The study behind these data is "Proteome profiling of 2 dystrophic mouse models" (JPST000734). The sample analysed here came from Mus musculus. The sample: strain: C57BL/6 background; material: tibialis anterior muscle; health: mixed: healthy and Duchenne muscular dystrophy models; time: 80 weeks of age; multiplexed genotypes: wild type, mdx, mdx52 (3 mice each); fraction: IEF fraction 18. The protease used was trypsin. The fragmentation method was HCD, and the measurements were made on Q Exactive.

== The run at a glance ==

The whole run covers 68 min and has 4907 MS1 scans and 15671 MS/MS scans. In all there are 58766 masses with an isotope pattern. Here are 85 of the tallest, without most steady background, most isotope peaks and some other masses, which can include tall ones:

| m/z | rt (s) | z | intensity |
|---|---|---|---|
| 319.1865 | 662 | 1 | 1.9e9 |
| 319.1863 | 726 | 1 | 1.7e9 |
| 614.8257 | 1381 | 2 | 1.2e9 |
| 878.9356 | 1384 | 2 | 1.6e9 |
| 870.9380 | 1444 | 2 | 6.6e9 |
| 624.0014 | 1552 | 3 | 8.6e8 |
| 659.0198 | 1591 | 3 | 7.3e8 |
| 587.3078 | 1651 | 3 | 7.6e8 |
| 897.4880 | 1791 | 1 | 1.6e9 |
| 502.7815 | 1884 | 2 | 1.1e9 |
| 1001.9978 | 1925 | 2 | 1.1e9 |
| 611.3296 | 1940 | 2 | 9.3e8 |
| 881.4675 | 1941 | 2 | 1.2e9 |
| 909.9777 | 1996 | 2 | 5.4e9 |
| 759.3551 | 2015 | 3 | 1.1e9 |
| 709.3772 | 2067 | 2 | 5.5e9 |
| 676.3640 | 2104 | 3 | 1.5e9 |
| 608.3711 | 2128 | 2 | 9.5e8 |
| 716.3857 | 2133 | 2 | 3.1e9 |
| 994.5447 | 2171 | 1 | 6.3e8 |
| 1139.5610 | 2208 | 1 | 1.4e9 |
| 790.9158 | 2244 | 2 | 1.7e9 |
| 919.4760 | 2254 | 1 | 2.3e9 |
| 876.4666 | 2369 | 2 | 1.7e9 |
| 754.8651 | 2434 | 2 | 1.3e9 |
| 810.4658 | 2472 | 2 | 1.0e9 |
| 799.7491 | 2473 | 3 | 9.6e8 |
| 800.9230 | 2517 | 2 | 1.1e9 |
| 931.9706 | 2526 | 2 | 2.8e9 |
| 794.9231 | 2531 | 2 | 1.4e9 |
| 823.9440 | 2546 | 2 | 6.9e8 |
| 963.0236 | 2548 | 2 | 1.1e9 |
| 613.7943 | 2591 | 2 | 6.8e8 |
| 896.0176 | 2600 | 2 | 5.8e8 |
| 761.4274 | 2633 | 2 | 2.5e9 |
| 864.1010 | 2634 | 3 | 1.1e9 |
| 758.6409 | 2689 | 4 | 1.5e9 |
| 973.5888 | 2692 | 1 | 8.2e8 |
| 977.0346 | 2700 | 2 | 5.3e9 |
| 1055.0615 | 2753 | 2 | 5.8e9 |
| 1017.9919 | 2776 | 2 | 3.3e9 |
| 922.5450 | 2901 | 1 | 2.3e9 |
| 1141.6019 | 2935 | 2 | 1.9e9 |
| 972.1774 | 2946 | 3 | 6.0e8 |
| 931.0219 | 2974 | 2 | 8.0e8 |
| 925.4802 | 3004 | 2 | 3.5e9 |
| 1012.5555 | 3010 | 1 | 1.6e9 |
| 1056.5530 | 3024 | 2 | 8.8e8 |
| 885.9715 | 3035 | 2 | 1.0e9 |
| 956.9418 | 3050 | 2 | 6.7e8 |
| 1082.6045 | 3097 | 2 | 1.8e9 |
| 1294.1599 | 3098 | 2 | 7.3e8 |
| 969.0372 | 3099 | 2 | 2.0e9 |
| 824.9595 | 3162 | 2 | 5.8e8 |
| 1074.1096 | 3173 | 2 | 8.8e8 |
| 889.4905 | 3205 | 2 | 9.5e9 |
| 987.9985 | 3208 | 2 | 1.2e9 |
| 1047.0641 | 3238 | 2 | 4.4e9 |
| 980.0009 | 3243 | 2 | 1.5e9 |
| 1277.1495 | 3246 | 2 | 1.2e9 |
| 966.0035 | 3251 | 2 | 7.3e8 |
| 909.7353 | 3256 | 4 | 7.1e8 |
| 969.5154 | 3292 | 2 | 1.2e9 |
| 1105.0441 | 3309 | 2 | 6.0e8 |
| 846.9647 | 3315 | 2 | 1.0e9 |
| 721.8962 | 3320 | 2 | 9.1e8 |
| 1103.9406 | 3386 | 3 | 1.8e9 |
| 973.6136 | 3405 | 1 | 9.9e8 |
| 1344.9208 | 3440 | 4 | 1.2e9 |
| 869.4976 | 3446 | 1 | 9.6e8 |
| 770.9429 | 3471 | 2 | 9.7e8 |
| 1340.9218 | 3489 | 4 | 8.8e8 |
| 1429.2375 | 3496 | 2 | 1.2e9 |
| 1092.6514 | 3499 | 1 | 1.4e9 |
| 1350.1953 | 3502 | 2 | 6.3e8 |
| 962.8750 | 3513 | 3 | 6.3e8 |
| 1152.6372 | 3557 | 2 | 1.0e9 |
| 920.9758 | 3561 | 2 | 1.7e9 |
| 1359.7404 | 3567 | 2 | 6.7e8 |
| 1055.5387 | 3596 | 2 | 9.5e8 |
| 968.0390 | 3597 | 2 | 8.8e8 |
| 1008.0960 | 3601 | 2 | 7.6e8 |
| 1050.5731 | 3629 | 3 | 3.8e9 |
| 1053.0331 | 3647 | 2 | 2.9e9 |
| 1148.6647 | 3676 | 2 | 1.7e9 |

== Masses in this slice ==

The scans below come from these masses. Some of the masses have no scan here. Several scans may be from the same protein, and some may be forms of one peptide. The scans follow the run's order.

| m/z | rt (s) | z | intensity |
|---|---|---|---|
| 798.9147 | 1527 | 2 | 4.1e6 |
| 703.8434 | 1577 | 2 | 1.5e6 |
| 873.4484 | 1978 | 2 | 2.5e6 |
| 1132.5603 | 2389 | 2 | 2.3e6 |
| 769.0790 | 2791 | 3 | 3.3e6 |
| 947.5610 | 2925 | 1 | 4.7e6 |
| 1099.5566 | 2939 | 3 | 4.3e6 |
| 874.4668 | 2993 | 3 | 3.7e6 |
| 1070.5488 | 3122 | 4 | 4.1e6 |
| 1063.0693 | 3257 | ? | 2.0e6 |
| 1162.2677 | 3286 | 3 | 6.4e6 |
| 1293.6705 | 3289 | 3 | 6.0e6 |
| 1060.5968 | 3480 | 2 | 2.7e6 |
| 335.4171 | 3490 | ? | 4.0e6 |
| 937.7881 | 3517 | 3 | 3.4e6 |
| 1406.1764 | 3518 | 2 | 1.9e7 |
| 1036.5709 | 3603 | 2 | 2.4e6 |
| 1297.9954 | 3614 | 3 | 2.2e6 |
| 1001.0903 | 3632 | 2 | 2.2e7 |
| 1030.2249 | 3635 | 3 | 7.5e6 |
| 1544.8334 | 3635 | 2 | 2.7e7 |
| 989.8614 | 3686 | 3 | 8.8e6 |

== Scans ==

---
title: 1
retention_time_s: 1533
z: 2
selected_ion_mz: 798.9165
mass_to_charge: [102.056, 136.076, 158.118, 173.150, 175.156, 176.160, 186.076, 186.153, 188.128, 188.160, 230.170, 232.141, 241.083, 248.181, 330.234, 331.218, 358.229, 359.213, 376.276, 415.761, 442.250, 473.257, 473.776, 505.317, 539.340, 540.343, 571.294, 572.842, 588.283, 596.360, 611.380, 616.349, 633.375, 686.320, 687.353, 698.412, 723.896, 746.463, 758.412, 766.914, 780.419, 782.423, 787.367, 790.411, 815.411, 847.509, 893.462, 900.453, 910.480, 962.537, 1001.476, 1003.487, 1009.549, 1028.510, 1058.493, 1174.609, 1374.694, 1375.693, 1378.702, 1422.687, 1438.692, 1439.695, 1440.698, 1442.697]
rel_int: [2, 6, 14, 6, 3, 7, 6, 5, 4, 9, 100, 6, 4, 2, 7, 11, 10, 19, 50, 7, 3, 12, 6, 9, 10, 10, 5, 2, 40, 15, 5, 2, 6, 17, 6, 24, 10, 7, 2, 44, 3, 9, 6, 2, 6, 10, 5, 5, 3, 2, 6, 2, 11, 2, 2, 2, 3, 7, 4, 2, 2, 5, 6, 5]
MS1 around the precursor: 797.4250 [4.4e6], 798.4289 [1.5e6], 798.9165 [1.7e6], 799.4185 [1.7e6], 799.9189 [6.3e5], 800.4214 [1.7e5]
Likeliest peptide: [+229.1629]-QDDVQGEGYK[+229.1629] (99%)
From: Ankyrin 3, epithelial (Ank3, S4R2S8)
Marked peaks:
* 102.056 = imm. E
* 136.076 = imm. Y
* 230.170 = cleaved tag
* 330.234 = a(1)
* 358.229 = b(1)
* 376.276 = y(1)
* 473.257 = b(2)
* 539.340 = y(2)
* 588.283 = b(3)
* 596.360 = y(3)
* 687.353 = b(4)
* 782.423 = y(5)
* 790.411 = p-NH3++
* 815.411 = b(5)
* 893.462 = y(6)-NH3
* 910.480 = y(6)
* 1001.476 = b(7)
* 1009.549 = y(7)
* 1058.493 = b(8)

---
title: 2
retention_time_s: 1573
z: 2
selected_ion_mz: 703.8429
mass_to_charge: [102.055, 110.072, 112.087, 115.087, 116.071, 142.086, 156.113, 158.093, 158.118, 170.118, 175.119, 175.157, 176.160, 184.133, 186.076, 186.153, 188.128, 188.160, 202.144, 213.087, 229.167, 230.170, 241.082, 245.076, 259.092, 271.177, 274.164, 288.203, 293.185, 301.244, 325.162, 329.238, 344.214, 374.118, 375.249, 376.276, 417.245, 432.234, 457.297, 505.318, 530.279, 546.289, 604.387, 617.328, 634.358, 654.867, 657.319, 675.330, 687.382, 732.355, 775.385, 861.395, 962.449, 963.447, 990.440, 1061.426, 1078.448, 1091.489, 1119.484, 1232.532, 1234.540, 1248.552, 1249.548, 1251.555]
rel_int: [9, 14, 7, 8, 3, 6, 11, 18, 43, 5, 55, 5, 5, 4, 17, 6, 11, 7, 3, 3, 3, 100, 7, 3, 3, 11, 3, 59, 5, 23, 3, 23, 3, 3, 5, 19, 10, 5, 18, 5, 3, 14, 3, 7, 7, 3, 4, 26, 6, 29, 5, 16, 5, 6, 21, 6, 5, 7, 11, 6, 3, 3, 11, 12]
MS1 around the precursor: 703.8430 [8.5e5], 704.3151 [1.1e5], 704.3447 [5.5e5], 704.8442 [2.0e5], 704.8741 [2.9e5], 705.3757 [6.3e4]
Likeliest peptide: [+229.1629]-VQC[+57.0215]DEEELR (99%)
From: DENN domain-containing protein 5A (Dennd5a, Q6PAL8)
Marked peaks:
* 102.055 = imm. E
* 112.087 = imm. R-NH3
* 158.093 = y(1)-NH3
* 175.119 = y(1)
* 230.170 = cleaved tag
* 241.082 = internal-EE-H2O
* 245.076 = internal-DE
* 259.092 = internal-EE
* 271.177 = y(2)-NH3
* 288.203 = y(2)
* 301.244 = a(1)
* 329.238 = b(1)
* 374.118 = internal-DEE
* 417.245 = y(3)
* 457.297 = b(2)
* 546.289 = y(4)
* 617.328 = b(3)
* 657.319 = y(5)-H2O
* 675.330 = y(5)
* 732.355 = b(4)
* 861.395 = b(5)
* 962.449 = a(6)
* 963.447 = a(6) isotope
* 990.440 = b(6)
* 1061.426 = y(8)-NH3
* 1078.448 = y(8)
* 1091.489 = a(7)
* 1119.484 = b(7)

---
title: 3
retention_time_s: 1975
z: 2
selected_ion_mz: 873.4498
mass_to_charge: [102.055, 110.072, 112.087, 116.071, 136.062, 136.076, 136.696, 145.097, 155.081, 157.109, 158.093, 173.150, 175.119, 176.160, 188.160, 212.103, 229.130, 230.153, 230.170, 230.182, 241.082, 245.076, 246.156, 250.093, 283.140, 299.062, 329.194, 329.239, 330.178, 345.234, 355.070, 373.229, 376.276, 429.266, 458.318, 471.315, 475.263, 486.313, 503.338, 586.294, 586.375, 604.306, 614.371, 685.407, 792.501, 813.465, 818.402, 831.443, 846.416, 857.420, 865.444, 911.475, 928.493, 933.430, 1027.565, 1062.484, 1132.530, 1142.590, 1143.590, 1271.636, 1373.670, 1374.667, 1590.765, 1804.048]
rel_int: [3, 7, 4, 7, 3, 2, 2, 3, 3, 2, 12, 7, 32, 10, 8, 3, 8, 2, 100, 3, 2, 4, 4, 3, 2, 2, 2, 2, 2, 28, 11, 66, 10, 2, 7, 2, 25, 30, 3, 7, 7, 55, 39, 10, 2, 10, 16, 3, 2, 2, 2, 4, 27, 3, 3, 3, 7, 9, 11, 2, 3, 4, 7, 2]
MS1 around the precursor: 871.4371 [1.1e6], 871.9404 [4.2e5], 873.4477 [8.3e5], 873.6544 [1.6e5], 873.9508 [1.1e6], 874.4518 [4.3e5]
Likeliest peptide: [+229.1629]-E[+14.0157]LQAQDVDEGATAR (90%)
From: Obscurin (Obscn, A2AAJ9)
Marked peaks:
* 102.055 = imm. E
* 112.087 = imm. R-NH3
* 157.109 = y(1)-H2O
* 158.093 = y(1)-NH3
* 175.119 = y(1)
* 229.130 = y(2)-NH3
* 230.170 = cleaved tag
* 245.076 = internal-DE
* 246.156 = y(2)
* 329.194 = y(3)-H2O
* 330.178 = y(3)-NH3
* 345.234 = a(1)
* 373.229 = b(1)
* 458.318 = a(2)
* 475.263 = y(5)
* 486.313 = b(2)
* 586.294 = y(6)-H2O
* 586.375 = a(3)
* 604.306 = y(6)
* 614.371 = b(3)
* 685.407 = b(4)
* 813.465 = b(5)
* 818.402 = y(8)
* 911.475 = b(6)-NH3
* 928.493 = b(6)
* 933.430 = y(9)
* 1027.565 = b(7)
* 1132.530 = y(11)
* 1142.590 = b(8)
* 1143.590 = b(8) isotope
* 1271.636 = b(9)
* 1373.670 = y(13)
* 1374.667 = y(13) isotope

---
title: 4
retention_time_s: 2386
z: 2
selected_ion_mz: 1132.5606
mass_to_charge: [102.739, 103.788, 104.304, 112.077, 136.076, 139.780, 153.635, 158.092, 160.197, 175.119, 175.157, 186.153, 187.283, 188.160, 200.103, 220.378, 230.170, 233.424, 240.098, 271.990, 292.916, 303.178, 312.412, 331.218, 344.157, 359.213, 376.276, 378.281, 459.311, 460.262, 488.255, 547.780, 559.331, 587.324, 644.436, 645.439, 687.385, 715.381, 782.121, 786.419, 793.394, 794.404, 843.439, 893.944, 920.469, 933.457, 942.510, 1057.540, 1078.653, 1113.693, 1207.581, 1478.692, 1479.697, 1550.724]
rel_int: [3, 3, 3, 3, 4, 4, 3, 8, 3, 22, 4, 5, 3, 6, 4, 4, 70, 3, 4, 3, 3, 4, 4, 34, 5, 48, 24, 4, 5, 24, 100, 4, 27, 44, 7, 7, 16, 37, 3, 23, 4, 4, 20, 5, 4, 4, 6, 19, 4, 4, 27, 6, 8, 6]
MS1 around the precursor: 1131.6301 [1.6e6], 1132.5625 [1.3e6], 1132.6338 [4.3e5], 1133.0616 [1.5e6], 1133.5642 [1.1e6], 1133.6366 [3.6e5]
Likeliest peptide: [+229.1629]-EEVQAGVDAANSAAQQYQR (99%)
From: Ras GTPase-activating-like protein IQGAP1 (Iqgap1, Q9JKF1)
Marked peaks:
* 136.076 = imm. Y
* 158.092 = y(1)-NH3
* 175.119 = y(1)
* 200.103 = internal-QA
* 230.170 = cleaved tag
* 303.178 = y(2)
* 331.218 = a(1)
* 344.157 = internal-AANS
* 359.213 = b(1)
* 460.262 = a(2)
* 488.255 = b(2)
* 559.331 = a(3)
* 587.324 = b(3)
* 687.385 = a(4)
* 715.381 = b(4)
* 786.419 = b(5)
* 793.394 = y(6)
* 843.439 = b(6)
* 933.457 = y(8)-H2O
* 942.510 = b(7)
* 1057.540 = b(8)
* 1207.581 = y(11)
* 1478.692 = y(14)
* 1479.697 = y(14) isotope

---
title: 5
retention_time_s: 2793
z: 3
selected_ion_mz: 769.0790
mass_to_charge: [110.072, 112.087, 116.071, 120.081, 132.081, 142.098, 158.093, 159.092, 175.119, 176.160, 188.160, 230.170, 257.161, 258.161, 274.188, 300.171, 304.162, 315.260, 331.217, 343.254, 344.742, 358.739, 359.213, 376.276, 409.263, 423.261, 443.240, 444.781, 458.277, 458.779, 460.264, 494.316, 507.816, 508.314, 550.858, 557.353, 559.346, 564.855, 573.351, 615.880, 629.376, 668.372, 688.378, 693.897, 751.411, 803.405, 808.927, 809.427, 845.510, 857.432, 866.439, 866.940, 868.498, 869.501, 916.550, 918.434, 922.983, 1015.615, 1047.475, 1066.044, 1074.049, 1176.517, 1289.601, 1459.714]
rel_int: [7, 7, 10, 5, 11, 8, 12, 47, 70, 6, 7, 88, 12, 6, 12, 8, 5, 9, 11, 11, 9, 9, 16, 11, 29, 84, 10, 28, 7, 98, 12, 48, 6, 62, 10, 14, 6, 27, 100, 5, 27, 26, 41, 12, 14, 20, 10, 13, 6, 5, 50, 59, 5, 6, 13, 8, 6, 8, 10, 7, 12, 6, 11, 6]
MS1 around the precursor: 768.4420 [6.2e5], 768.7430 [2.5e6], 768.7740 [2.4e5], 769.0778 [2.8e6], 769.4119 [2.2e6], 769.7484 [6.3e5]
Likeliest peptide: [+229.1629]-EK[+229.1629]EAVLEEDDDLWVR isolated at M+1 (99%)
From: Syntaxin-binding protein 3 (Stxbp3, Q60770)
Marked peaks:
* 112.087 = imm. R-NH3
* 158.093 = y(1)-NH3
* 159.092 = imm. W
* 175.119 = y(1)
* 230.170 = cleaved tag
* 257.161 = y(2)-NH3
* 274.188 = y(2)
* 300.171 = internal-LW
* 331.217 = a(1)
* 358.739 = b(2)++
* 359.213 = b(1)
* 423.261 = b(3)++
* 443.240 = y(3)-NH3
* 458.779 = b(4)++
* 460.264 = y(3)
* 508.314 = b(5)++
* 564.855 = b(6)++
* 573.351 = y(4)
* 629.376 = b(7)++
* 688.378 = y(5)
* 693.897 = b(8)++
* 751.411 = b(9)++
* 803.405 = y(6)
* 808.927 = b(10)++
* 809.427 = b(10)++ isotope
* 845.510 = b(3)
* 857.432 = b(11)-H2O++
* 866.439 = b(11)++
* 866.940 = b(11)++ isotope
* 916.550 = b(4)
* 918.434 = y(7)
* 922.983 = b(12)++
* 1015.615 = b(5)
* 1047.475 = y(8)
* 1176.517 = y(9)
* 1289.601 = y(10)
* 1459.714 = y(12)

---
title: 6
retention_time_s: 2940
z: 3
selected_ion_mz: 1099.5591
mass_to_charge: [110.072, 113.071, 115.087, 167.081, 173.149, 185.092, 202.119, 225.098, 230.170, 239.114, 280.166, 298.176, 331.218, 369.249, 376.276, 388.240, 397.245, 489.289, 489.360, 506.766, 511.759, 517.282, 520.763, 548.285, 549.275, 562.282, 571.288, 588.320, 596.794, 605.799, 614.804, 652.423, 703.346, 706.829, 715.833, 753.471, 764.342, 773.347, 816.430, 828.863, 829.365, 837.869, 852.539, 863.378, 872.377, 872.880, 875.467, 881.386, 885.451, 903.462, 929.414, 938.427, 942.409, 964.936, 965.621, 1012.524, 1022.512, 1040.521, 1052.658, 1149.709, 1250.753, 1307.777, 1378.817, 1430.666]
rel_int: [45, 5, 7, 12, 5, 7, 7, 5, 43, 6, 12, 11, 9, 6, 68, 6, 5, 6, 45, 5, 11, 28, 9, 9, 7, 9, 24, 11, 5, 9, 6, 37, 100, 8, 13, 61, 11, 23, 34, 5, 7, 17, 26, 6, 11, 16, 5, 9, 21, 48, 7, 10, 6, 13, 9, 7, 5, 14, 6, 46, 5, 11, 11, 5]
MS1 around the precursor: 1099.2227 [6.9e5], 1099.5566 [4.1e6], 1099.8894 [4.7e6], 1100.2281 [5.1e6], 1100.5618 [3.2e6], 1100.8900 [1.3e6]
Likeliest peptide: [+229.1629]-TGEADLSHTSSDDESRAGTPSLVTYLK[+229.1629] isolated at M+1 (99%)
From: Obscurin (Obscn, A2AAJ9)
Marked peaks:
* 110.072 = imm. H
* 167.081 = internal-PS-H2O
* 185.092 = internal-PS
* 225.098 = internal-SH
* 230.170 = cleaved tag
* 239.114 = internal-HT
* 280.166 = internal-PSL-H2O
* 298.176 = internal-PSL
* 331.218 = b(1)
* 376.276 = y(1)
* 388.240 = b(2)
* 397.245 = internal-PSLV
* 489.289 = a(3)
* 489.360 = y(2)
* 511.759 = b(8)-H2O++
* 517.282 = b(3)
* 520.763 = b(8)++
* 562.282 = b(9)-H2O++
* 571.288 = b(9)++
* 588.320 = b(4)
* 605.799 = b(10)-H2O++
* 614.804 = b(10)++
* 652.423 = y(3)
* 703.346 = b(5)
* 706.829 = b(12)-H2O++
* 715.833 = b(12)++
* 753.471 = y(4)
* 764.342 = b(13)-H2O++
* 773.347 = b(13)++
* 816.430 = b(6)
* 828.863 = b(14)-H2O++
* 829.365 = b(14)-H2O++ isotope
* 837.869 = b(14)++
* 852.539 = y(5)
* 872.377 = b(15)-H2O++
* 872.880 = b(15)-H2O++ isotope
* 875.467 = a(7)
* 881.386 = b(15)++
* 885.451 = b(7)-H2O
* 903.462 = b(7)
* 965.621 = y(6)
* 1012.524 = a(8)
* 1022.512 = b(8)-H2O
* 1040.521 = b(8)
* 1052.658 = y(7)
* 1149.709 = y(8)
* 1250.753 = y(9)
* 1307.777 = y(10)
* 1378.817 = y(11)
* 1430.666 = b(12)

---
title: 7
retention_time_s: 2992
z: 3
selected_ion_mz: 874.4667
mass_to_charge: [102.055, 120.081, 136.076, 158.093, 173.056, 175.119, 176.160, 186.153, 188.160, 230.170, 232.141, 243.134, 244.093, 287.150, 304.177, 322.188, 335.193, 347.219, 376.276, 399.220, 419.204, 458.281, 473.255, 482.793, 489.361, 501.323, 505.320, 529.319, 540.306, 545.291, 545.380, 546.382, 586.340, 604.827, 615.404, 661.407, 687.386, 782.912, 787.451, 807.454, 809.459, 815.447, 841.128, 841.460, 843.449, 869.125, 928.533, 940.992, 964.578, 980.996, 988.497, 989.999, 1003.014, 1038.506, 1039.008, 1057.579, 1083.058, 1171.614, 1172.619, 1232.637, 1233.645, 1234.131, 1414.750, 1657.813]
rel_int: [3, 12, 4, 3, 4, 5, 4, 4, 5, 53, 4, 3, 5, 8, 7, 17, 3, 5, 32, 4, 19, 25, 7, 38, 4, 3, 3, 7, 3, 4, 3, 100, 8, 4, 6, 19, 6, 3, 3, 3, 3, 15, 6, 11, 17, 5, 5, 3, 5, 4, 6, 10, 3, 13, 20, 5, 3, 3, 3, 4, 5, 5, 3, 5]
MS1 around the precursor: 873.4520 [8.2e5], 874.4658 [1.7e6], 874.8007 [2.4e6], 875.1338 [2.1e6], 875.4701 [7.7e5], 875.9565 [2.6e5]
Likeliest peptide: [+229.1629]-K[+100.0160]AGTQIENIEEDFRDGLK[+229.1629] (90%)
From: Alpha-actinin-1 (Actn1, Q7TPR4)
Marked peaks:
* 102.055 = imm. E
* 120.081 = imm. F
* 173.056 = internal-DG
* 230.170 = cleaved tag
* 243.134 = internal-IE
* 244.093 = internal-EN
* 304.177 = internal-FR
* 335.193 = b(4)-H2O++
* 376.276 = y(1)
* 399.220 = b(5)-H2O++
* 419.204 = internal-DFR
* 458.281 = b(1)
* 482.793 = y(6)++
* 489.361 = y(2)
* 501.323 = a(2)
* 529.319 = b(2)
* 540.306 = y(7)++
* 546.382 = y(3)
* 586.340 = b(3)
* 604.827 = y(8)++
* 661.407 = y(4)
* 687.386 = b(4)
* 782.912 = y(11)++
* 787.451 = a(5)
* 815.447 = b(5)
* 928.533 = b(6)
* 964.578 = y(6)
* 980.996 = b(14)++
* 1038.506 = b(15)++
* 1039.008 = b(15)++ isotope
* 1057.579 = b(7)
* 1171.614 = b(8)
* 1172.619 = b(8) isotope
* 1657.813 = b(12)

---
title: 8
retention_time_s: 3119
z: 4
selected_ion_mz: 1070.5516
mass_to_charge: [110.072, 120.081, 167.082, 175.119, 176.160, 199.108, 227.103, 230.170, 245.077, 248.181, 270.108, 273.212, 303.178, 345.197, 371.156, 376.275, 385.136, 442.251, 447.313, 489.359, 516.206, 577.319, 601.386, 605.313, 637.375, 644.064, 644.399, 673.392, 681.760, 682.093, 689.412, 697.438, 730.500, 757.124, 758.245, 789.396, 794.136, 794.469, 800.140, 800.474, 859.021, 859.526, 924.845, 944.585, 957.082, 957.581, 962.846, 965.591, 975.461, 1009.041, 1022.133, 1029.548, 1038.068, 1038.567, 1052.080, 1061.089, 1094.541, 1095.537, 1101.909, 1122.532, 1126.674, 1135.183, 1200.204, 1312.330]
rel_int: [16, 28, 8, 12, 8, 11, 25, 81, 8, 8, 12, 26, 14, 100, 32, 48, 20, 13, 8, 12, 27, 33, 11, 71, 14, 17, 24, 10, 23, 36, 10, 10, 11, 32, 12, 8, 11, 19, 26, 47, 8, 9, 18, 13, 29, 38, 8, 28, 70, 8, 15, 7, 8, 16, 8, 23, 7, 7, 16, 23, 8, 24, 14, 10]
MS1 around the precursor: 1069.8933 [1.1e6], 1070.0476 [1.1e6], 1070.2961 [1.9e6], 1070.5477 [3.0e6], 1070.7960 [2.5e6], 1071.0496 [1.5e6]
Likeliest peptide: [+229.1629]-DPYPSADFPGDDEEDEPEIPVSPRPRPLAELQLK[+229.1629] isolated at M+2 (90%)
From: Voltage-dependent L-type calcium channel subunit alpha-1S (Cacna1s, Q02789)
Marked peaks:
* 120.081 = imm. F
* 199.108 = internal-EP-CO
* 227.103 = internal-EP
* 230.170 = cleaved tag
* 245.077 = internal-DE
* 270.108 = internal-PGD
* 345.197 = b(1)
* 371.156 = internal-PSAD
* 376.275 = y(1)
* 385.136 = internal-PGDD
* 442.251 = b(2)
* 489.359 = y(2)
* 577.319 = a(3)
* 605.313 = b(3)
* 644.064 = y(15)+++
* 644.399 = y(15)+++ isotope
* 681.760 = y(16)+++
* 682.093 = y(16)+++ isotope
* 697.438 = y(10)++
* 730.500 = y(4)
* 757.124 = y(18)+++
* 789.396 = b(5)
* 800.140 = y(19)+++
* 800.474 = y(19)+++ isotope
* 859.021 = y(13)-NH3++
* 859.526 = y(13)-NH3++ isotope
* 957.082 = y(15)-NH3++
* 957.581 = y(15)-NH3++ isotope
* 962.846 = y(23)+++
* 965.591 = y(15)++
* 975.461 = b(7)
* 1022.133 = y(16)++
* 1094.541 = a(8)
* 1095.537 = a(8) isotope
* 1122.532 = b(8)
* 1126.674 = y(18)-NH3++
* 1135.183 = y(18)++

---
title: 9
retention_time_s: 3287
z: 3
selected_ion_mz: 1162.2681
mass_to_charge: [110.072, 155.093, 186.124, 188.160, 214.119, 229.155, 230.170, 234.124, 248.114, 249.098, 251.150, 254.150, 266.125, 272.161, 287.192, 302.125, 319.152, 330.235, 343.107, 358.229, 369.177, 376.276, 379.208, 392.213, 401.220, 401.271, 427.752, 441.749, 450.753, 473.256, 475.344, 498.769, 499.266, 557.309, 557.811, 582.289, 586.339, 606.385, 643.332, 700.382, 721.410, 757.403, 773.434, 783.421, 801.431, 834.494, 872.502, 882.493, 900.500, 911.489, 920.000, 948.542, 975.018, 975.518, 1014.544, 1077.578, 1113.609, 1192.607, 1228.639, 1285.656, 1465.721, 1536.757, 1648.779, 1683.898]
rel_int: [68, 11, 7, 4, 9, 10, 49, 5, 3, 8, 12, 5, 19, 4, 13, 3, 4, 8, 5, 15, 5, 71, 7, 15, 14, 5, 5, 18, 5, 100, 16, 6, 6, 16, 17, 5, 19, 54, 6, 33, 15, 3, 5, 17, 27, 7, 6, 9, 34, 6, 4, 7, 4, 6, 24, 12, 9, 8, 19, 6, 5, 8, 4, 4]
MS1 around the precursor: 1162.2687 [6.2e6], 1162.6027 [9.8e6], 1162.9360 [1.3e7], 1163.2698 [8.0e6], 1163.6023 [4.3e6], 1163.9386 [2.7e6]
Likeliest peptide: [+229.1629]-GADINTVNVDGLTALHQAC[+57.0215]IDENLDMVK[+229.1629] (99%)
From: Protein phosphatase 1 regulatory subunit 12B (Ppp1r12b, Q8BG95)
Marked peaks:
* 110.072 = imm. H
* 186.124 = internal-VN-CO
* 214.119 = internal-VN
* 230.170 = cleaved tag
* 251.150 = internal-LH
* 254.150 = internal-GLT-H2O
* 266.125 = internal-HQ
* 272.161 = internal-GLT
* 287.192 = b(1)
* 330.235 = a(2)
* 358.229 = b(2)
* 376.276 = y(1)
* 379.208 = internal-LHQ
* 473.256 = b(3)
* 475.344 = y(2)
* 586.339 = b(4)
* 606.385 = y(3)
* 700.382 = b(5)
* 721.410 = y(4)
* 773.434 = a(6)
* 783.421 = b(6)-H2O
* 801.431 = b(6)
* 834.494 = y(5)
* 872.502 = a(7)
* 882.493 = b(7)-H2O
* 900.500 = b(7)
* 948.542 = y(6)
* 975.018 = b(17)++
* 975.518 = b(17)++ isotope
* 1014.544 = b(8)
* 1077.578 = y(7)
* 1113.609 = b(9)
* 1192.607 = y(8)
* 1228.639 = b(10)
* 1285.656 = b(11)
* 1465.721 = y(10)
* 1536.757 = y(11)
* 1683.898 = b(15)

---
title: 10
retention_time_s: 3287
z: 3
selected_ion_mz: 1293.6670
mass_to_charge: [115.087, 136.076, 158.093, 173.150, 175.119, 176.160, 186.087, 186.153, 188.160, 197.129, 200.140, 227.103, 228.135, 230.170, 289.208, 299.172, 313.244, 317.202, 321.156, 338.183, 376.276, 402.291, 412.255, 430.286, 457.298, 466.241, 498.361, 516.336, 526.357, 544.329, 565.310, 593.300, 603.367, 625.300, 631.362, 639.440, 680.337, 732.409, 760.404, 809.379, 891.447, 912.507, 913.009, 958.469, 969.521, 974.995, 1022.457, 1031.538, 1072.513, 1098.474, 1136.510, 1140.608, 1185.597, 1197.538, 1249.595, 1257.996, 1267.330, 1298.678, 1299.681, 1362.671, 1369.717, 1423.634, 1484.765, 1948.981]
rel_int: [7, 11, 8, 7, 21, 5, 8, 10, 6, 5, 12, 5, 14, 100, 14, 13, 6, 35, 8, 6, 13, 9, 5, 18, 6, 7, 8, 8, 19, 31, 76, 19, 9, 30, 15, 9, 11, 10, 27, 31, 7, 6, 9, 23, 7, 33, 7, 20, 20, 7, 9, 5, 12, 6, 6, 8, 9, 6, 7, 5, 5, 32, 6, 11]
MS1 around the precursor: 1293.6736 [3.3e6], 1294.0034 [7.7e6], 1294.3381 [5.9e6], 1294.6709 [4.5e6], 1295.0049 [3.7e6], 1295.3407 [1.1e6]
Likeliest peptide: [+229.1629]-SLNSEM[+15.9949]DNILAN[+0.9840]LRLPAK[+229.1629]PEVSSDEDVQYR (80%) / [+229.1629]-SLNSEM[+15.9949]DNILANLRLPAK[+229.1629]PEVSSDEDVQYR isolated at M+1 (10%)
A deamidated peptide is hard to tell from a heavier isotope of the unmodified one.
From: Trifunctional enzyme subunit alpha, mitochondrial (Hadha, Q8BMS1)
Marked peaks, taking the likeliest candidate:
* 136.076 = imm. Y
* 158.093 = y(1)-NH3
* 175.119 = y(1)
* 200.140 = internal-LN-CO
* 227.103 = internal-PE
* 228.135 = internal-LN
* 230.170 = cleaved tag
* 289.208 = a(1)
* 317.202 = b(1)
* 321.156 = y(2)-NH3
* 338.183 = y(2)
* 402.291 = a(2)
* 412.255 = internal-NILA
* 430.286 = b(2)
* 466.241 = y(3)
* 516.336 = a(3)
* 526.357 = internal-PAK[+229.1629]
* 544.329 = b(3)
* 565.310 = y(4)
* 603.367 = a(4)
* 631.362 = b(4)
* 639.440 = internal-LPAK[+229.1629]
* 680.337 = y(5)
* 732.409 = a(5)
* 760.404 = b(5)
* 809.379 = y(6)
* 958.469 = b(7)-CH4SO
* 974.995 = y(15)++
* 1022.457 = b(7)
* 1031.538 = y(16)++
* 1072.513 = b(8)-CH4SO
* 1098.474 = y(9)
* 1136.510 = b(8)
* 1185.597 = b(9)-CH4SO
* 1197.538 = y(10)
* 1249.595 = b(9)
* 1298.678 = b(10)-CH4SO
* 1299.681 = b(10)-CH4SO isotope
* 1362.671 = b(10)
* 1369.717 = b(11)-CH4SO
* 1423.634 = y(12)
* 1948.981 = y(15)

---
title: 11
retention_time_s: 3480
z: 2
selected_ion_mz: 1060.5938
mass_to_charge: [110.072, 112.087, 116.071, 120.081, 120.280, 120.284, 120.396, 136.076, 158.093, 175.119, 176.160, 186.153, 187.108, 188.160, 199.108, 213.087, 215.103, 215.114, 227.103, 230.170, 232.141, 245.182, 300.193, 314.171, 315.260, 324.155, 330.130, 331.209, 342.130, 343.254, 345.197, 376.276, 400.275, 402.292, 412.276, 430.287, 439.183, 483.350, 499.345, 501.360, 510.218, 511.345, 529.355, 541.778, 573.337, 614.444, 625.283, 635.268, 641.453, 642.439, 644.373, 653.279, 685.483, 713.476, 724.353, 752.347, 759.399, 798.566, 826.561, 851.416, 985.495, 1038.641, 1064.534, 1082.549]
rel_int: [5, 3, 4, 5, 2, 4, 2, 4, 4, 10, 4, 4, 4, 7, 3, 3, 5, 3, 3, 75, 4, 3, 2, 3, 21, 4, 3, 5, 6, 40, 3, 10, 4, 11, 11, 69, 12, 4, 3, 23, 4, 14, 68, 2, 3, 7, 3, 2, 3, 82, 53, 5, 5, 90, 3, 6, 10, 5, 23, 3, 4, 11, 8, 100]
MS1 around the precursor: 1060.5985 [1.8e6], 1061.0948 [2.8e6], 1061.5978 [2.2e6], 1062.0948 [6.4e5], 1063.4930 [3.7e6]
Likeliest peptide: [+229.1629]-LSVLALPDPPEDAE[+14.0157]VVGR (80%)
From: Obscurin (Obscn, A2AAJ9), if the peptide is right
Marked peaks:
* 112.087 = imm. R-NH3
* 158.093 = y(1)-NH3
* 175.119 = y(1)
* 187.108 = internal-SV
* 199.108 = internal-PE-CO
* 213.087 = internal-PD
* 215.103 = internal-AE[+14.0157]
* 215.114 = y(2)-NH3
* 227.103 = internal-PE
* 230.170 = cleaved tag
* 232.141 = y(2)
* 300.193 = internal-SVL
* 314.171 = internal-AE[+14.0157]V
* 315.260 = a(1)
* 324.155 = internal-PPE
* 330.130 = internal-DAE[+14.0157]
* 331.209 = y(3)
* 342.130 = internal-PED
* 343.254 = b(1)
* 402.292 = a(2)
* 412.276 = b(2)-H2O
* 430.287 = b(2)
* 439.183 = internal-DPPE
* 501.360 = a(3)
* 510.218 = internal-PPEDA
* 511.345 = b(3)-H2O
* 529.355 = b(3)
* 541.778 = y(10)++
* 573.337 = y(5)
* 614.444 = a(4)
* 642.439 = b(4)
* 644.373 = y(6)
* 653.279 = internal-PPEDAE[+14.0157]
* 685.483 = a(5)
* 713.476 = b(5)
* 759.399 = y(7)
* 798.566 = a(6)
* 826.561 = b(6)
* 985.495 = y(9)
* 1038.641 = b(8)
* 1064.534 = y(10)-H2O
* 1082.549 = y(10)

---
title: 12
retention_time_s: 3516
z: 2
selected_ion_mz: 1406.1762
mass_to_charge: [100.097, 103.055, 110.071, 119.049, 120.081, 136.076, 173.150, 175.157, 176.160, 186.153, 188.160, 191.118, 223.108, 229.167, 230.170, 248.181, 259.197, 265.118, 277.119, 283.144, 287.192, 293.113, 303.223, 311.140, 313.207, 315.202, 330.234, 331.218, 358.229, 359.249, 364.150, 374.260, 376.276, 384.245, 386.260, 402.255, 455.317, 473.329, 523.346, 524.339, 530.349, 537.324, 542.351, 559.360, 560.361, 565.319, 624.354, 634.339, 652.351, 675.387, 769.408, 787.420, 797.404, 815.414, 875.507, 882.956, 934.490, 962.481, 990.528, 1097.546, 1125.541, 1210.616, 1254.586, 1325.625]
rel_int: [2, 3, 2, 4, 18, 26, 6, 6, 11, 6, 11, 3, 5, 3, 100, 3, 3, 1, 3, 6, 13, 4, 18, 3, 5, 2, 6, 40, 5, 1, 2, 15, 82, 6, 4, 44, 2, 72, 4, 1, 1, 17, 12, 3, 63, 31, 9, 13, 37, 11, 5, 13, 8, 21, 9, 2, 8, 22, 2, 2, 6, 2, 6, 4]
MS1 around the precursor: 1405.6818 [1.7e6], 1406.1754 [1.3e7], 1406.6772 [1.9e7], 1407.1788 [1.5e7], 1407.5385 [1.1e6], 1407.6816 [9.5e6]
Likeliest peptide: [+229.1629]-TAYSYFYEAFEGYDSIDSPK[+229.1629] (99%)
From: 26S proteasome non-ATPase regulatory subunit 11 (Psmd11, Q8BG32)
Marked peaks:
* 120.081 = imm. F
* 136.076 = imm. Y
* 230.170 = cleaved tag
* 265.118 = internal-YE-CO
* 277.119 = internal-FE
* 283.144 = internal-YF-CO
* 293.113 = internal-YE
* 303.223 = a(1)
* 311.140 = internal-YF
* 331.218 = b(1)
* 359.249 = y(1)-NH3
* 364.150 = internal-YEA
* 374.260 = a(2)
* 376.276 = y(1)
* 384.245 = b(2)-H2O
* 402.255 = b(2)
* 455.317 = y(2)-H2O
* 473.329 = y(2)
* 537.324 = a(3)
* 542.351 = y(3)-H2O
* 560.361 = y(3)
* 565.319 = b(3)
* 624.354 = a(4)
* 634.339 = b(4)-H2O
* 652.351 = b(4)
* 675.387 = y(4)
* 787.420 = a(5)
* 797.404 = b(5)-H2O
* 815.414 = b(5)
* 875.507 = y(6)
* 934.490 = a(6)
* 962.481 = b(6)
* 990.528 = y(7)
* 1097.546 = a(7)
* 1125.541 = b(7)
* 1210.616 = y(9)
* 1254.586 = b(8)
* 1325.625 = b(9)

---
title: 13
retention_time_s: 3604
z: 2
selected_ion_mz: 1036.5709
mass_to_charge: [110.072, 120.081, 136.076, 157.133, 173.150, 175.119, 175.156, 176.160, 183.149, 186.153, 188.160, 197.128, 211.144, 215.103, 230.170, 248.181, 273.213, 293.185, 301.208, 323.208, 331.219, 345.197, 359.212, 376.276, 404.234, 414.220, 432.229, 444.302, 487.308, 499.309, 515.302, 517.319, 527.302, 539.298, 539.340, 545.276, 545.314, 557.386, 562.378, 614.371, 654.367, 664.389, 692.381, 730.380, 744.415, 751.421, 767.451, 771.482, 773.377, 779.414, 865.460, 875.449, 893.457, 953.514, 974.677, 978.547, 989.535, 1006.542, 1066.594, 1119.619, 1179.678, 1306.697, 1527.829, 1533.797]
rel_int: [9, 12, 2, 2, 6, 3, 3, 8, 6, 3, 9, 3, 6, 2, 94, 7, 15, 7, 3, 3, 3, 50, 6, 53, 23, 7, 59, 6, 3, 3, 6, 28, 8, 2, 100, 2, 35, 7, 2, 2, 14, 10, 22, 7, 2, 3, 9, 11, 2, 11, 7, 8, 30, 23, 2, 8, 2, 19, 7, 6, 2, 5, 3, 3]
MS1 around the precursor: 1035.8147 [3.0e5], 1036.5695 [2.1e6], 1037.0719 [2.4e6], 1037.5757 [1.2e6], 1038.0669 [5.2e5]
Likeliest peptide: [+229.1629]-DSIFSNLIGQ[+0.9840]LDYK[+229.1629] (98%)
From: Trifunctional enzyme subunit alpha, mitochondrial (Hadha, Q8BMS1)
Marked peaks:
* 120.081 = imm. F
* 136.076 = imm. Y
* 230.170 = cleaved tag
* 345.197 = b(1)
* 376.276 = y(1)
* 404.234 = a(2)
* 414.220 = b(2)-H2O
* 432.229 = b(2)
* 517.319 = a(3)
* 527.302 = b(3)-H2O
* 539.340 = y(2)
* 545.314 = b(3)
* 654.367 = y(3)
* 664.389 = a(4)
* 692.381 = b(4)
* 751.421 = a(5)
* 767.451 = y(4)
* 779.414 = b(5)
* 865.460 = a(6)
* 875.449 = b(6)-H2O
* 893.457 = b(6)
* 953.514 = y(6)
* 978.547 = a(7)
* 1006.542 = b(7)
* 1066.594 = y(7)
* 1119.619 = b(8)
* 1179.678 = y(8)
* 1527.829 = y(11)
* 1533.797 = b(12)

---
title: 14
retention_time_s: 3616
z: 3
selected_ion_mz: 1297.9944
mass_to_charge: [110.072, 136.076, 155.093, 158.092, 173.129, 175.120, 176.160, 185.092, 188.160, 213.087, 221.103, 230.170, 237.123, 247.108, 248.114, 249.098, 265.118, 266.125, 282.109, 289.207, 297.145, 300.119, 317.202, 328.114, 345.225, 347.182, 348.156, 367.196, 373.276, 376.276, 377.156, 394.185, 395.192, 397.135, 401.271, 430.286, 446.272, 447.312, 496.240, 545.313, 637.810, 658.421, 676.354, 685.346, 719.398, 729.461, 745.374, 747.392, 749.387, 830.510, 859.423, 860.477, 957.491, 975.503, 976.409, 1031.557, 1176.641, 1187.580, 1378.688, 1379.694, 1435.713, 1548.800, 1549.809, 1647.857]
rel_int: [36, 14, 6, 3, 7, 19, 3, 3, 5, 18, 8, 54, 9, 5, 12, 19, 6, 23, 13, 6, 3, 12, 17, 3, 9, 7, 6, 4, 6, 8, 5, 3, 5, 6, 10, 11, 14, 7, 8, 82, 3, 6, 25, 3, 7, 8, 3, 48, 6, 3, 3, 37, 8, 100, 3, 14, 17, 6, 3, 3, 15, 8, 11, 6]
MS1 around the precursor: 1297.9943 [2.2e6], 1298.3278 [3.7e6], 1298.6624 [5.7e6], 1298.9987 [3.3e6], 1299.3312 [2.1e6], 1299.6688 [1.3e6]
Likeliest peptide: [+229.1629]-SLDMAIDPDSLTYTVQHQVLGSDQW[+31.9898]TALVTGLR (90%)
From: Striated muscle-specific serine/threonine-protein kinase (Speg, Q62407)
Marked peaks:
* 110.072 = imm. H
* 136.076 = imm. Y
* 158.092 = y(1)-NH3
* 175.120 = y(1)
* 185.092 = internal-DP-CO
* 213.087 = internal-DP
* 230.170 = cleaved tag
* 237.123 = internal-TY-CO
* 247.108 = internal-TY-H2O
* 265.118 = internal-TY
* 266.125 = internal-QH
* 282.109 = internal-PDS-H2O
* 289.207 = a(1)
* 300.119 = internal-PDS
* 317.202 = b(1)
* 328.114 = internal-DPD
* 345.225 = y(3)
* 394.185 = internal-QHQ
* 430.286 = b(2)
* 446.272 = y(4)
* 545.313 = b(3)
* 658.421 = y(6)
* 676.354 = b(4)
* 719.398 = a(5)
* 729.461 = y(7)
* 747.392 = b(5)
* 830.510 = y(8)
* 860.477 = b(6)
* 957.491 = b(7)-H2O
* 975.503 = b(7)
* 1031.557 = y(9)-NH3
* 1176.641 = y(10)
* 1187.580 = b(9)
* 1378.688 = y(12)
* 1379.694 = y(12) isotope
* 1435.713 = y(13)
* 1548.800 = y(14)
* 1549.809 = y(14) isotope
* 1647.857 = y(15)

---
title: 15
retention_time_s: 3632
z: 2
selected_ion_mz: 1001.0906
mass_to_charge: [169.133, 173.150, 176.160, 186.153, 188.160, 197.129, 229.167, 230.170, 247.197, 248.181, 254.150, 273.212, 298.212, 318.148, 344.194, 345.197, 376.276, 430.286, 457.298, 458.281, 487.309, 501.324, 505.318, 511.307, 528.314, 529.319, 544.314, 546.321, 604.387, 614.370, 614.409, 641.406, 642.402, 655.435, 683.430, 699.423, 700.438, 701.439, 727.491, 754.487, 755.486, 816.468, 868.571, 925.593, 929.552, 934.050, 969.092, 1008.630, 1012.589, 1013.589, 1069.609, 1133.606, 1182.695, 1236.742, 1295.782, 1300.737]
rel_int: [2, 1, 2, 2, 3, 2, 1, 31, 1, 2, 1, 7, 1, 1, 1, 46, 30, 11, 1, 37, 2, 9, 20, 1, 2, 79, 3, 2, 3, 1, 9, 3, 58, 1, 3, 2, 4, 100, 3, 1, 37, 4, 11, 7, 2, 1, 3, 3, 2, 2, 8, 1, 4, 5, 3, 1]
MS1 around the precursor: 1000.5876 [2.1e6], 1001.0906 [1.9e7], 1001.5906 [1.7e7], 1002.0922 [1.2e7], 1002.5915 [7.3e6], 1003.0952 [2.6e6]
Likeliest peptide: [+229.1629]-DLAILLGM[+15.9949]LDPVEK[+229.1629] (99%)
From: Peroxiredoxin-6 (Prdx6, O08709)
Marked peaks:
* 169.133 = internal-PV-CO
* 197.129 = internal-PV
* 230.170 = cleaved tag
* 298.212 = internal-LAI
* 318.148 = internal-LGM[+15.9949]
* 345.197 = b(1)
* 376.276 = y(1)
* 430.286 = a(2)
* 458.281 = b(2)
* 487.309 = y(2)-H2O
* 501.324 = a(3)
* 505.318 = y(2)
* 511.307 = b(3)-H2O
* 529.319 = b(3)
* 604.387 = y(3)
* 614.409 = a(4)
* 642.402 = b(4)
* 683.430 = y(4)-H2O
* 701.439 = y(4)
* 727.491 = a(5)
* 755.486 = b(5)
* 816.468 = y(5)
* 868.571 = b(6)
* 925.593 = b(7)
* 929.552 = y(6)
* 969.092 = p-CH4SO++
* 1008.630 = b(8)-CH4SO
* 1012.589 = y(7)-CH4SO
* 1013.589 = y(7)-CH4SO isotope
* 1069.609 = y(8)-CH4SO
* 1133.606 = y(8)
* 1182.695 = y(9)-CH4SO
* 1236.742 = b(10)-CH4SO
* 1295.782 = y(10)-CH4SO
* 1300.737 = b(10)

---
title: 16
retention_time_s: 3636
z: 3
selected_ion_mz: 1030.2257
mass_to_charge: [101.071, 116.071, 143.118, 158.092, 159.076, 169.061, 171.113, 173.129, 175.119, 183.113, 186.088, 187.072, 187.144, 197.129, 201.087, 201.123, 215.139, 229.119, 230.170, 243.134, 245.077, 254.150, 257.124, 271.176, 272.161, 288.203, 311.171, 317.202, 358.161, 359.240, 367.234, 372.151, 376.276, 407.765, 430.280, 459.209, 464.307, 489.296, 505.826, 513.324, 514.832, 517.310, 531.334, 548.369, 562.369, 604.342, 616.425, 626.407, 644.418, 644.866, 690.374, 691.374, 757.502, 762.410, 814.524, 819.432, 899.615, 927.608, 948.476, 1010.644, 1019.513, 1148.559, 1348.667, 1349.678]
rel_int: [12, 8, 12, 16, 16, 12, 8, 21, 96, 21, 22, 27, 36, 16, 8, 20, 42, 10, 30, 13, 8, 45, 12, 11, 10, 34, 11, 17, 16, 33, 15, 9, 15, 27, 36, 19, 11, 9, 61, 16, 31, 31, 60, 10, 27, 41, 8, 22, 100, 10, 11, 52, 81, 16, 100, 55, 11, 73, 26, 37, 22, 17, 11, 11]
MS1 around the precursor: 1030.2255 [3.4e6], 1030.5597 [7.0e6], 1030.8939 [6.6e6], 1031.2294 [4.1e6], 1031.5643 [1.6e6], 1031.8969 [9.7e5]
Likeliest peptide: [+229.1629]-SLTILGLTLEDAGQVTVEAEGASSSAALR (99%)
From: Obscurin (Obscn, A2AAJ9)
Marked peaks:
* 101.071 = imm. Q
* 143.118 = internal-LG-CO
* 158.092 = y(1)-NH3
* 159.076 = internal-AS
* 171.113 = internal-LG
* 173.129 = internal-VT-CO
* 175.119 = y(1)
* 183.113 = internal-VT-H2O
* 186.088 = internal-GQ
* 187.072 = internal-DA
* 187.144 = internal-LT-CO
* 197.129 = internal-LT-H2O
* 201.087 = internal-EA
* 201.123 = internal-VT
* 215.139 = internal-LT
* 229.119 = internal-VE
* 230.170 = cleaved tag
* 243.134 = internal-LE
* 245.077 = internal-ED
* 254.150 = internal-GLT-H2O
* 257.124 = internal-AGQ
* 271.176 = y(2)-NH3
* 272.161 = internal-GLT
* 288.203 = y(2)
* 317.202 = b(1)
* 358.161 = internal-LED
* 359.240 = y(3)
* 372.151 = internal-DAGQ
* 459.209 = internal-TLED
* 513.324 = b(3)-H2O
* 517.310 = y(5)
* 531.334 = b(3)
* 604.342 = y(6)
* 616.425 = a(4)
* 626.407 = b(4)-H2O
* 644.418 = b(4)
* 691.374 = y(7)
* 757.502 = b(5)
* 762.410 = y(8)
* 814.524 = b(6)
* 819.432 = y(9)
* 899.615 = a(7)
* 927.608 = b(7)
* 948.476 = y(10)
* 1010.644 = b(8)-H2O
* 1019.513 = y(11)
* 1148.559 = y(12)
* 1348.667 = y(14)
* 1349.678 = y(14) isotope

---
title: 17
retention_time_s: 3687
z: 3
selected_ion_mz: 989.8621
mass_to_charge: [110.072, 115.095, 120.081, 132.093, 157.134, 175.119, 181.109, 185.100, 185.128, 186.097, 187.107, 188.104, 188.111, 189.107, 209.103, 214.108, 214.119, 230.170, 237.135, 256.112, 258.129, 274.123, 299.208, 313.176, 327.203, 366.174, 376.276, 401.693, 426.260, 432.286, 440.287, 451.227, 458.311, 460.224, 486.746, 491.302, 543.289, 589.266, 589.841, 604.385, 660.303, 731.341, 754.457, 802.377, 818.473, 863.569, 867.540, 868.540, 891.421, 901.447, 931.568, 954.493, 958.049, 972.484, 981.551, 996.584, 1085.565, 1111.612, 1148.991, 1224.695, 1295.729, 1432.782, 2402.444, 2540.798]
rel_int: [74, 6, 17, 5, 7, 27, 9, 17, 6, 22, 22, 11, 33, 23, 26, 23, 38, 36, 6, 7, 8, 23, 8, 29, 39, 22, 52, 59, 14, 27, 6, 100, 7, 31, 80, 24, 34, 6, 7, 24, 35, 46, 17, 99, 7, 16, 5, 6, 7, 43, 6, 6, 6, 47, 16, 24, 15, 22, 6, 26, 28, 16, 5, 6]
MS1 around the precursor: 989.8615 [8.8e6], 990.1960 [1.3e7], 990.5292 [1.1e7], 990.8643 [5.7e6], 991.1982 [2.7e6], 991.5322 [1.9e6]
Likeliest peptide: [+229.1629]-DDEAAAVALSSLVHALDELNM[+15.9949]VAIVR (90%)
From: X-ray repair cross-complementing protein 5 (Xrcc5, P27641)
Marked peaks:
* 110.072 = imm. H
* 175.119 = y(1)
* 214.119 = internal-AAA
* 230.170 = cleaved tag
* 458.311 = y(4)
* 460.224 = b(2)
* 589.266 = b(3)
* 660.303 = b(4)
* 731.341 = b(5)
* 754.457 = y(7)-CH4SO
* 802.377 = b(6)
* 867.540 = y(8)-CH4SO
* 868.540 = y(8)-CH4SO isotope
* 901.447 = b(7)
* 954.493 = b(17)++
* 972.484 = b(8)
* 996.584 = y(9)-CH4SO
* 1085.565 = b(9)
* 1111.612 = y(10)-CH4SO
* 1224.695 = y(11)-CH4SO
* 1295.729 = y(12)-CH4SO
* 1432.782 = y(13)-CH4SO

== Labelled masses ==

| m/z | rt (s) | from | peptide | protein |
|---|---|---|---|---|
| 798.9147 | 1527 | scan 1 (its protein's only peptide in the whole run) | [+229.1629]-QDDVQGEGYK[+229.1629] | Ank3 (rests on one peptide) |
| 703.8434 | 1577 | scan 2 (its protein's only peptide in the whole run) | [+229.1629]-VQC[+57.0215]DEEELR | Dennd5a (rests on one peptide) |
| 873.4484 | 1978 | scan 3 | [+229.1629]-E[+14.0157]LQAQDVDEGATAR | Obscn |
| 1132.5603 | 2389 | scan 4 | [+229.1629]-EEVQAGVDAANSAAQQYQR | Iqgap1 |
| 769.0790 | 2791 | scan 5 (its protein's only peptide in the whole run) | [+229.1629]-EK[+229.1629]EAVLEEDDDLWVR isolated at M+1 | Stxbp3 (rests on one peptide) |
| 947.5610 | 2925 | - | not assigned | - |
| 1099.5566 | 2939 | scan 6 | [+229.1629]-TGEADLSHTSSDDESRAGTPSLVTYLK[+229.1629] isolated at M+1 | Obscn |
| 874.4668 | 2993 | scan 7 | [+229.1629]-K[+100.0160]AGTQIENIEEDFRDGLK[+229.1629] | Actn1 |
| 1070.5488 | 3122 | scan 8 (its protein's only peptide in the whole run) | [+229.1629]-DPYPSADFPGDDEEDEPEIPVSPRPRPLAELQLK[+229.1629] isolated at M+2 | Cacna1s (rests on one peptide) |
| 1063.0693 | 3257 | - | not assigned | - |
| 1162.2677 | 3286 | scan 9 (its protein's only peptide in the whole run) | [+229.1629]-GADINTVNVDGLTALHQAC[+57.0215]IDENLDMVK[+229.1629] | Ppp1r12b (rests on one peptide) |
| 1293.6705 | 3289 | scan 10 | [+229.1629]-SLNSEM[+15.9949]DNILAN[+0.9840]LRLPAK[+229.1629]PEVSSDEDVQYR (uncertain) | Hadha |
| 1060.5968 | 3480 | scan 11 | [+229.1629]-LSVLALPDPPEDAE[+14.0157]VVGR (uncertain) | Obscn, if the peptide is right |
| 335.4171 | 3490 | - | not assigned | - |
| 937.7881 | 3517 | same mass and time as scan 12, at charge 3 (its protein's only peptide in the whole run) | [+229.1629]-TAYSYFYEAFEGYDSIDSPK[+229.1629] | Psmd11 (rests on one peptide) |
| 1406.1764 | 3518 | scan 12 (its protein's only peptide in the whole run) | [+229.1629]-TAYSYFYEAFEGYDSIDSPK[+229.1629] | Psmd11 (rests on one peptide) |
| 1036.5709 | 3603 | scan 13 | [+229.1629]-DSIFSNLIGQ[+0.9840]LDYK[+229.1629] | Hadha |
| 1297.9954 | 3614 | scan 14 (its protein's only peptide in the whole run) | [+229.1629]-SLDMAIDPDSLTYTVQHQVLGSDQW[+31.9898]TALVTGLR | Speg (rests on one peptide) |
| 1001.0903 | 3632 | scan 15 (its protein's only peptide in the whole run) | [+229.1629]-DLAILLGM[+15.9949]LDPVEK[+229.1629] | Prdx6 (rests on one peptide) |
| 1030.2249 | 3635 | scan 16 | [+229.1629]-SLTILGLTLEDAGQVTVEAEGASSSAALR | Obscn |
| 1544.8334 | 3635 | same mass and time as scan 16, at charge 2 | [+229.1629]-SLTILGLTLEDAGQVTVEAEGASSSAALR | Obscn |
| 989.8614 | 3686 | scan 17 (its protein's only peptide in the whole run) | [+229.1629]-DDEAAAVALSSLVHALDELNM[+15.9949]VAIVR | Xrcc5 (rests on one peptide) |

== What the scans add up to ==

- Scans 3, 6 and 16: 3 peptides of Obscurin (Obscn, A2AAJ9). These scans cover residues 2387-2415, 4929-4942 and 5744-5770 of its 8886 residues. Scan 11 may belong here too.
- Scans 10 and 13: 2 peptides of Trifunctional enzyme subunit alpha, mitochondrial (Hadha, Q8BMS1). These scans cover residues 423-436 and 647-676 of its 763 residues.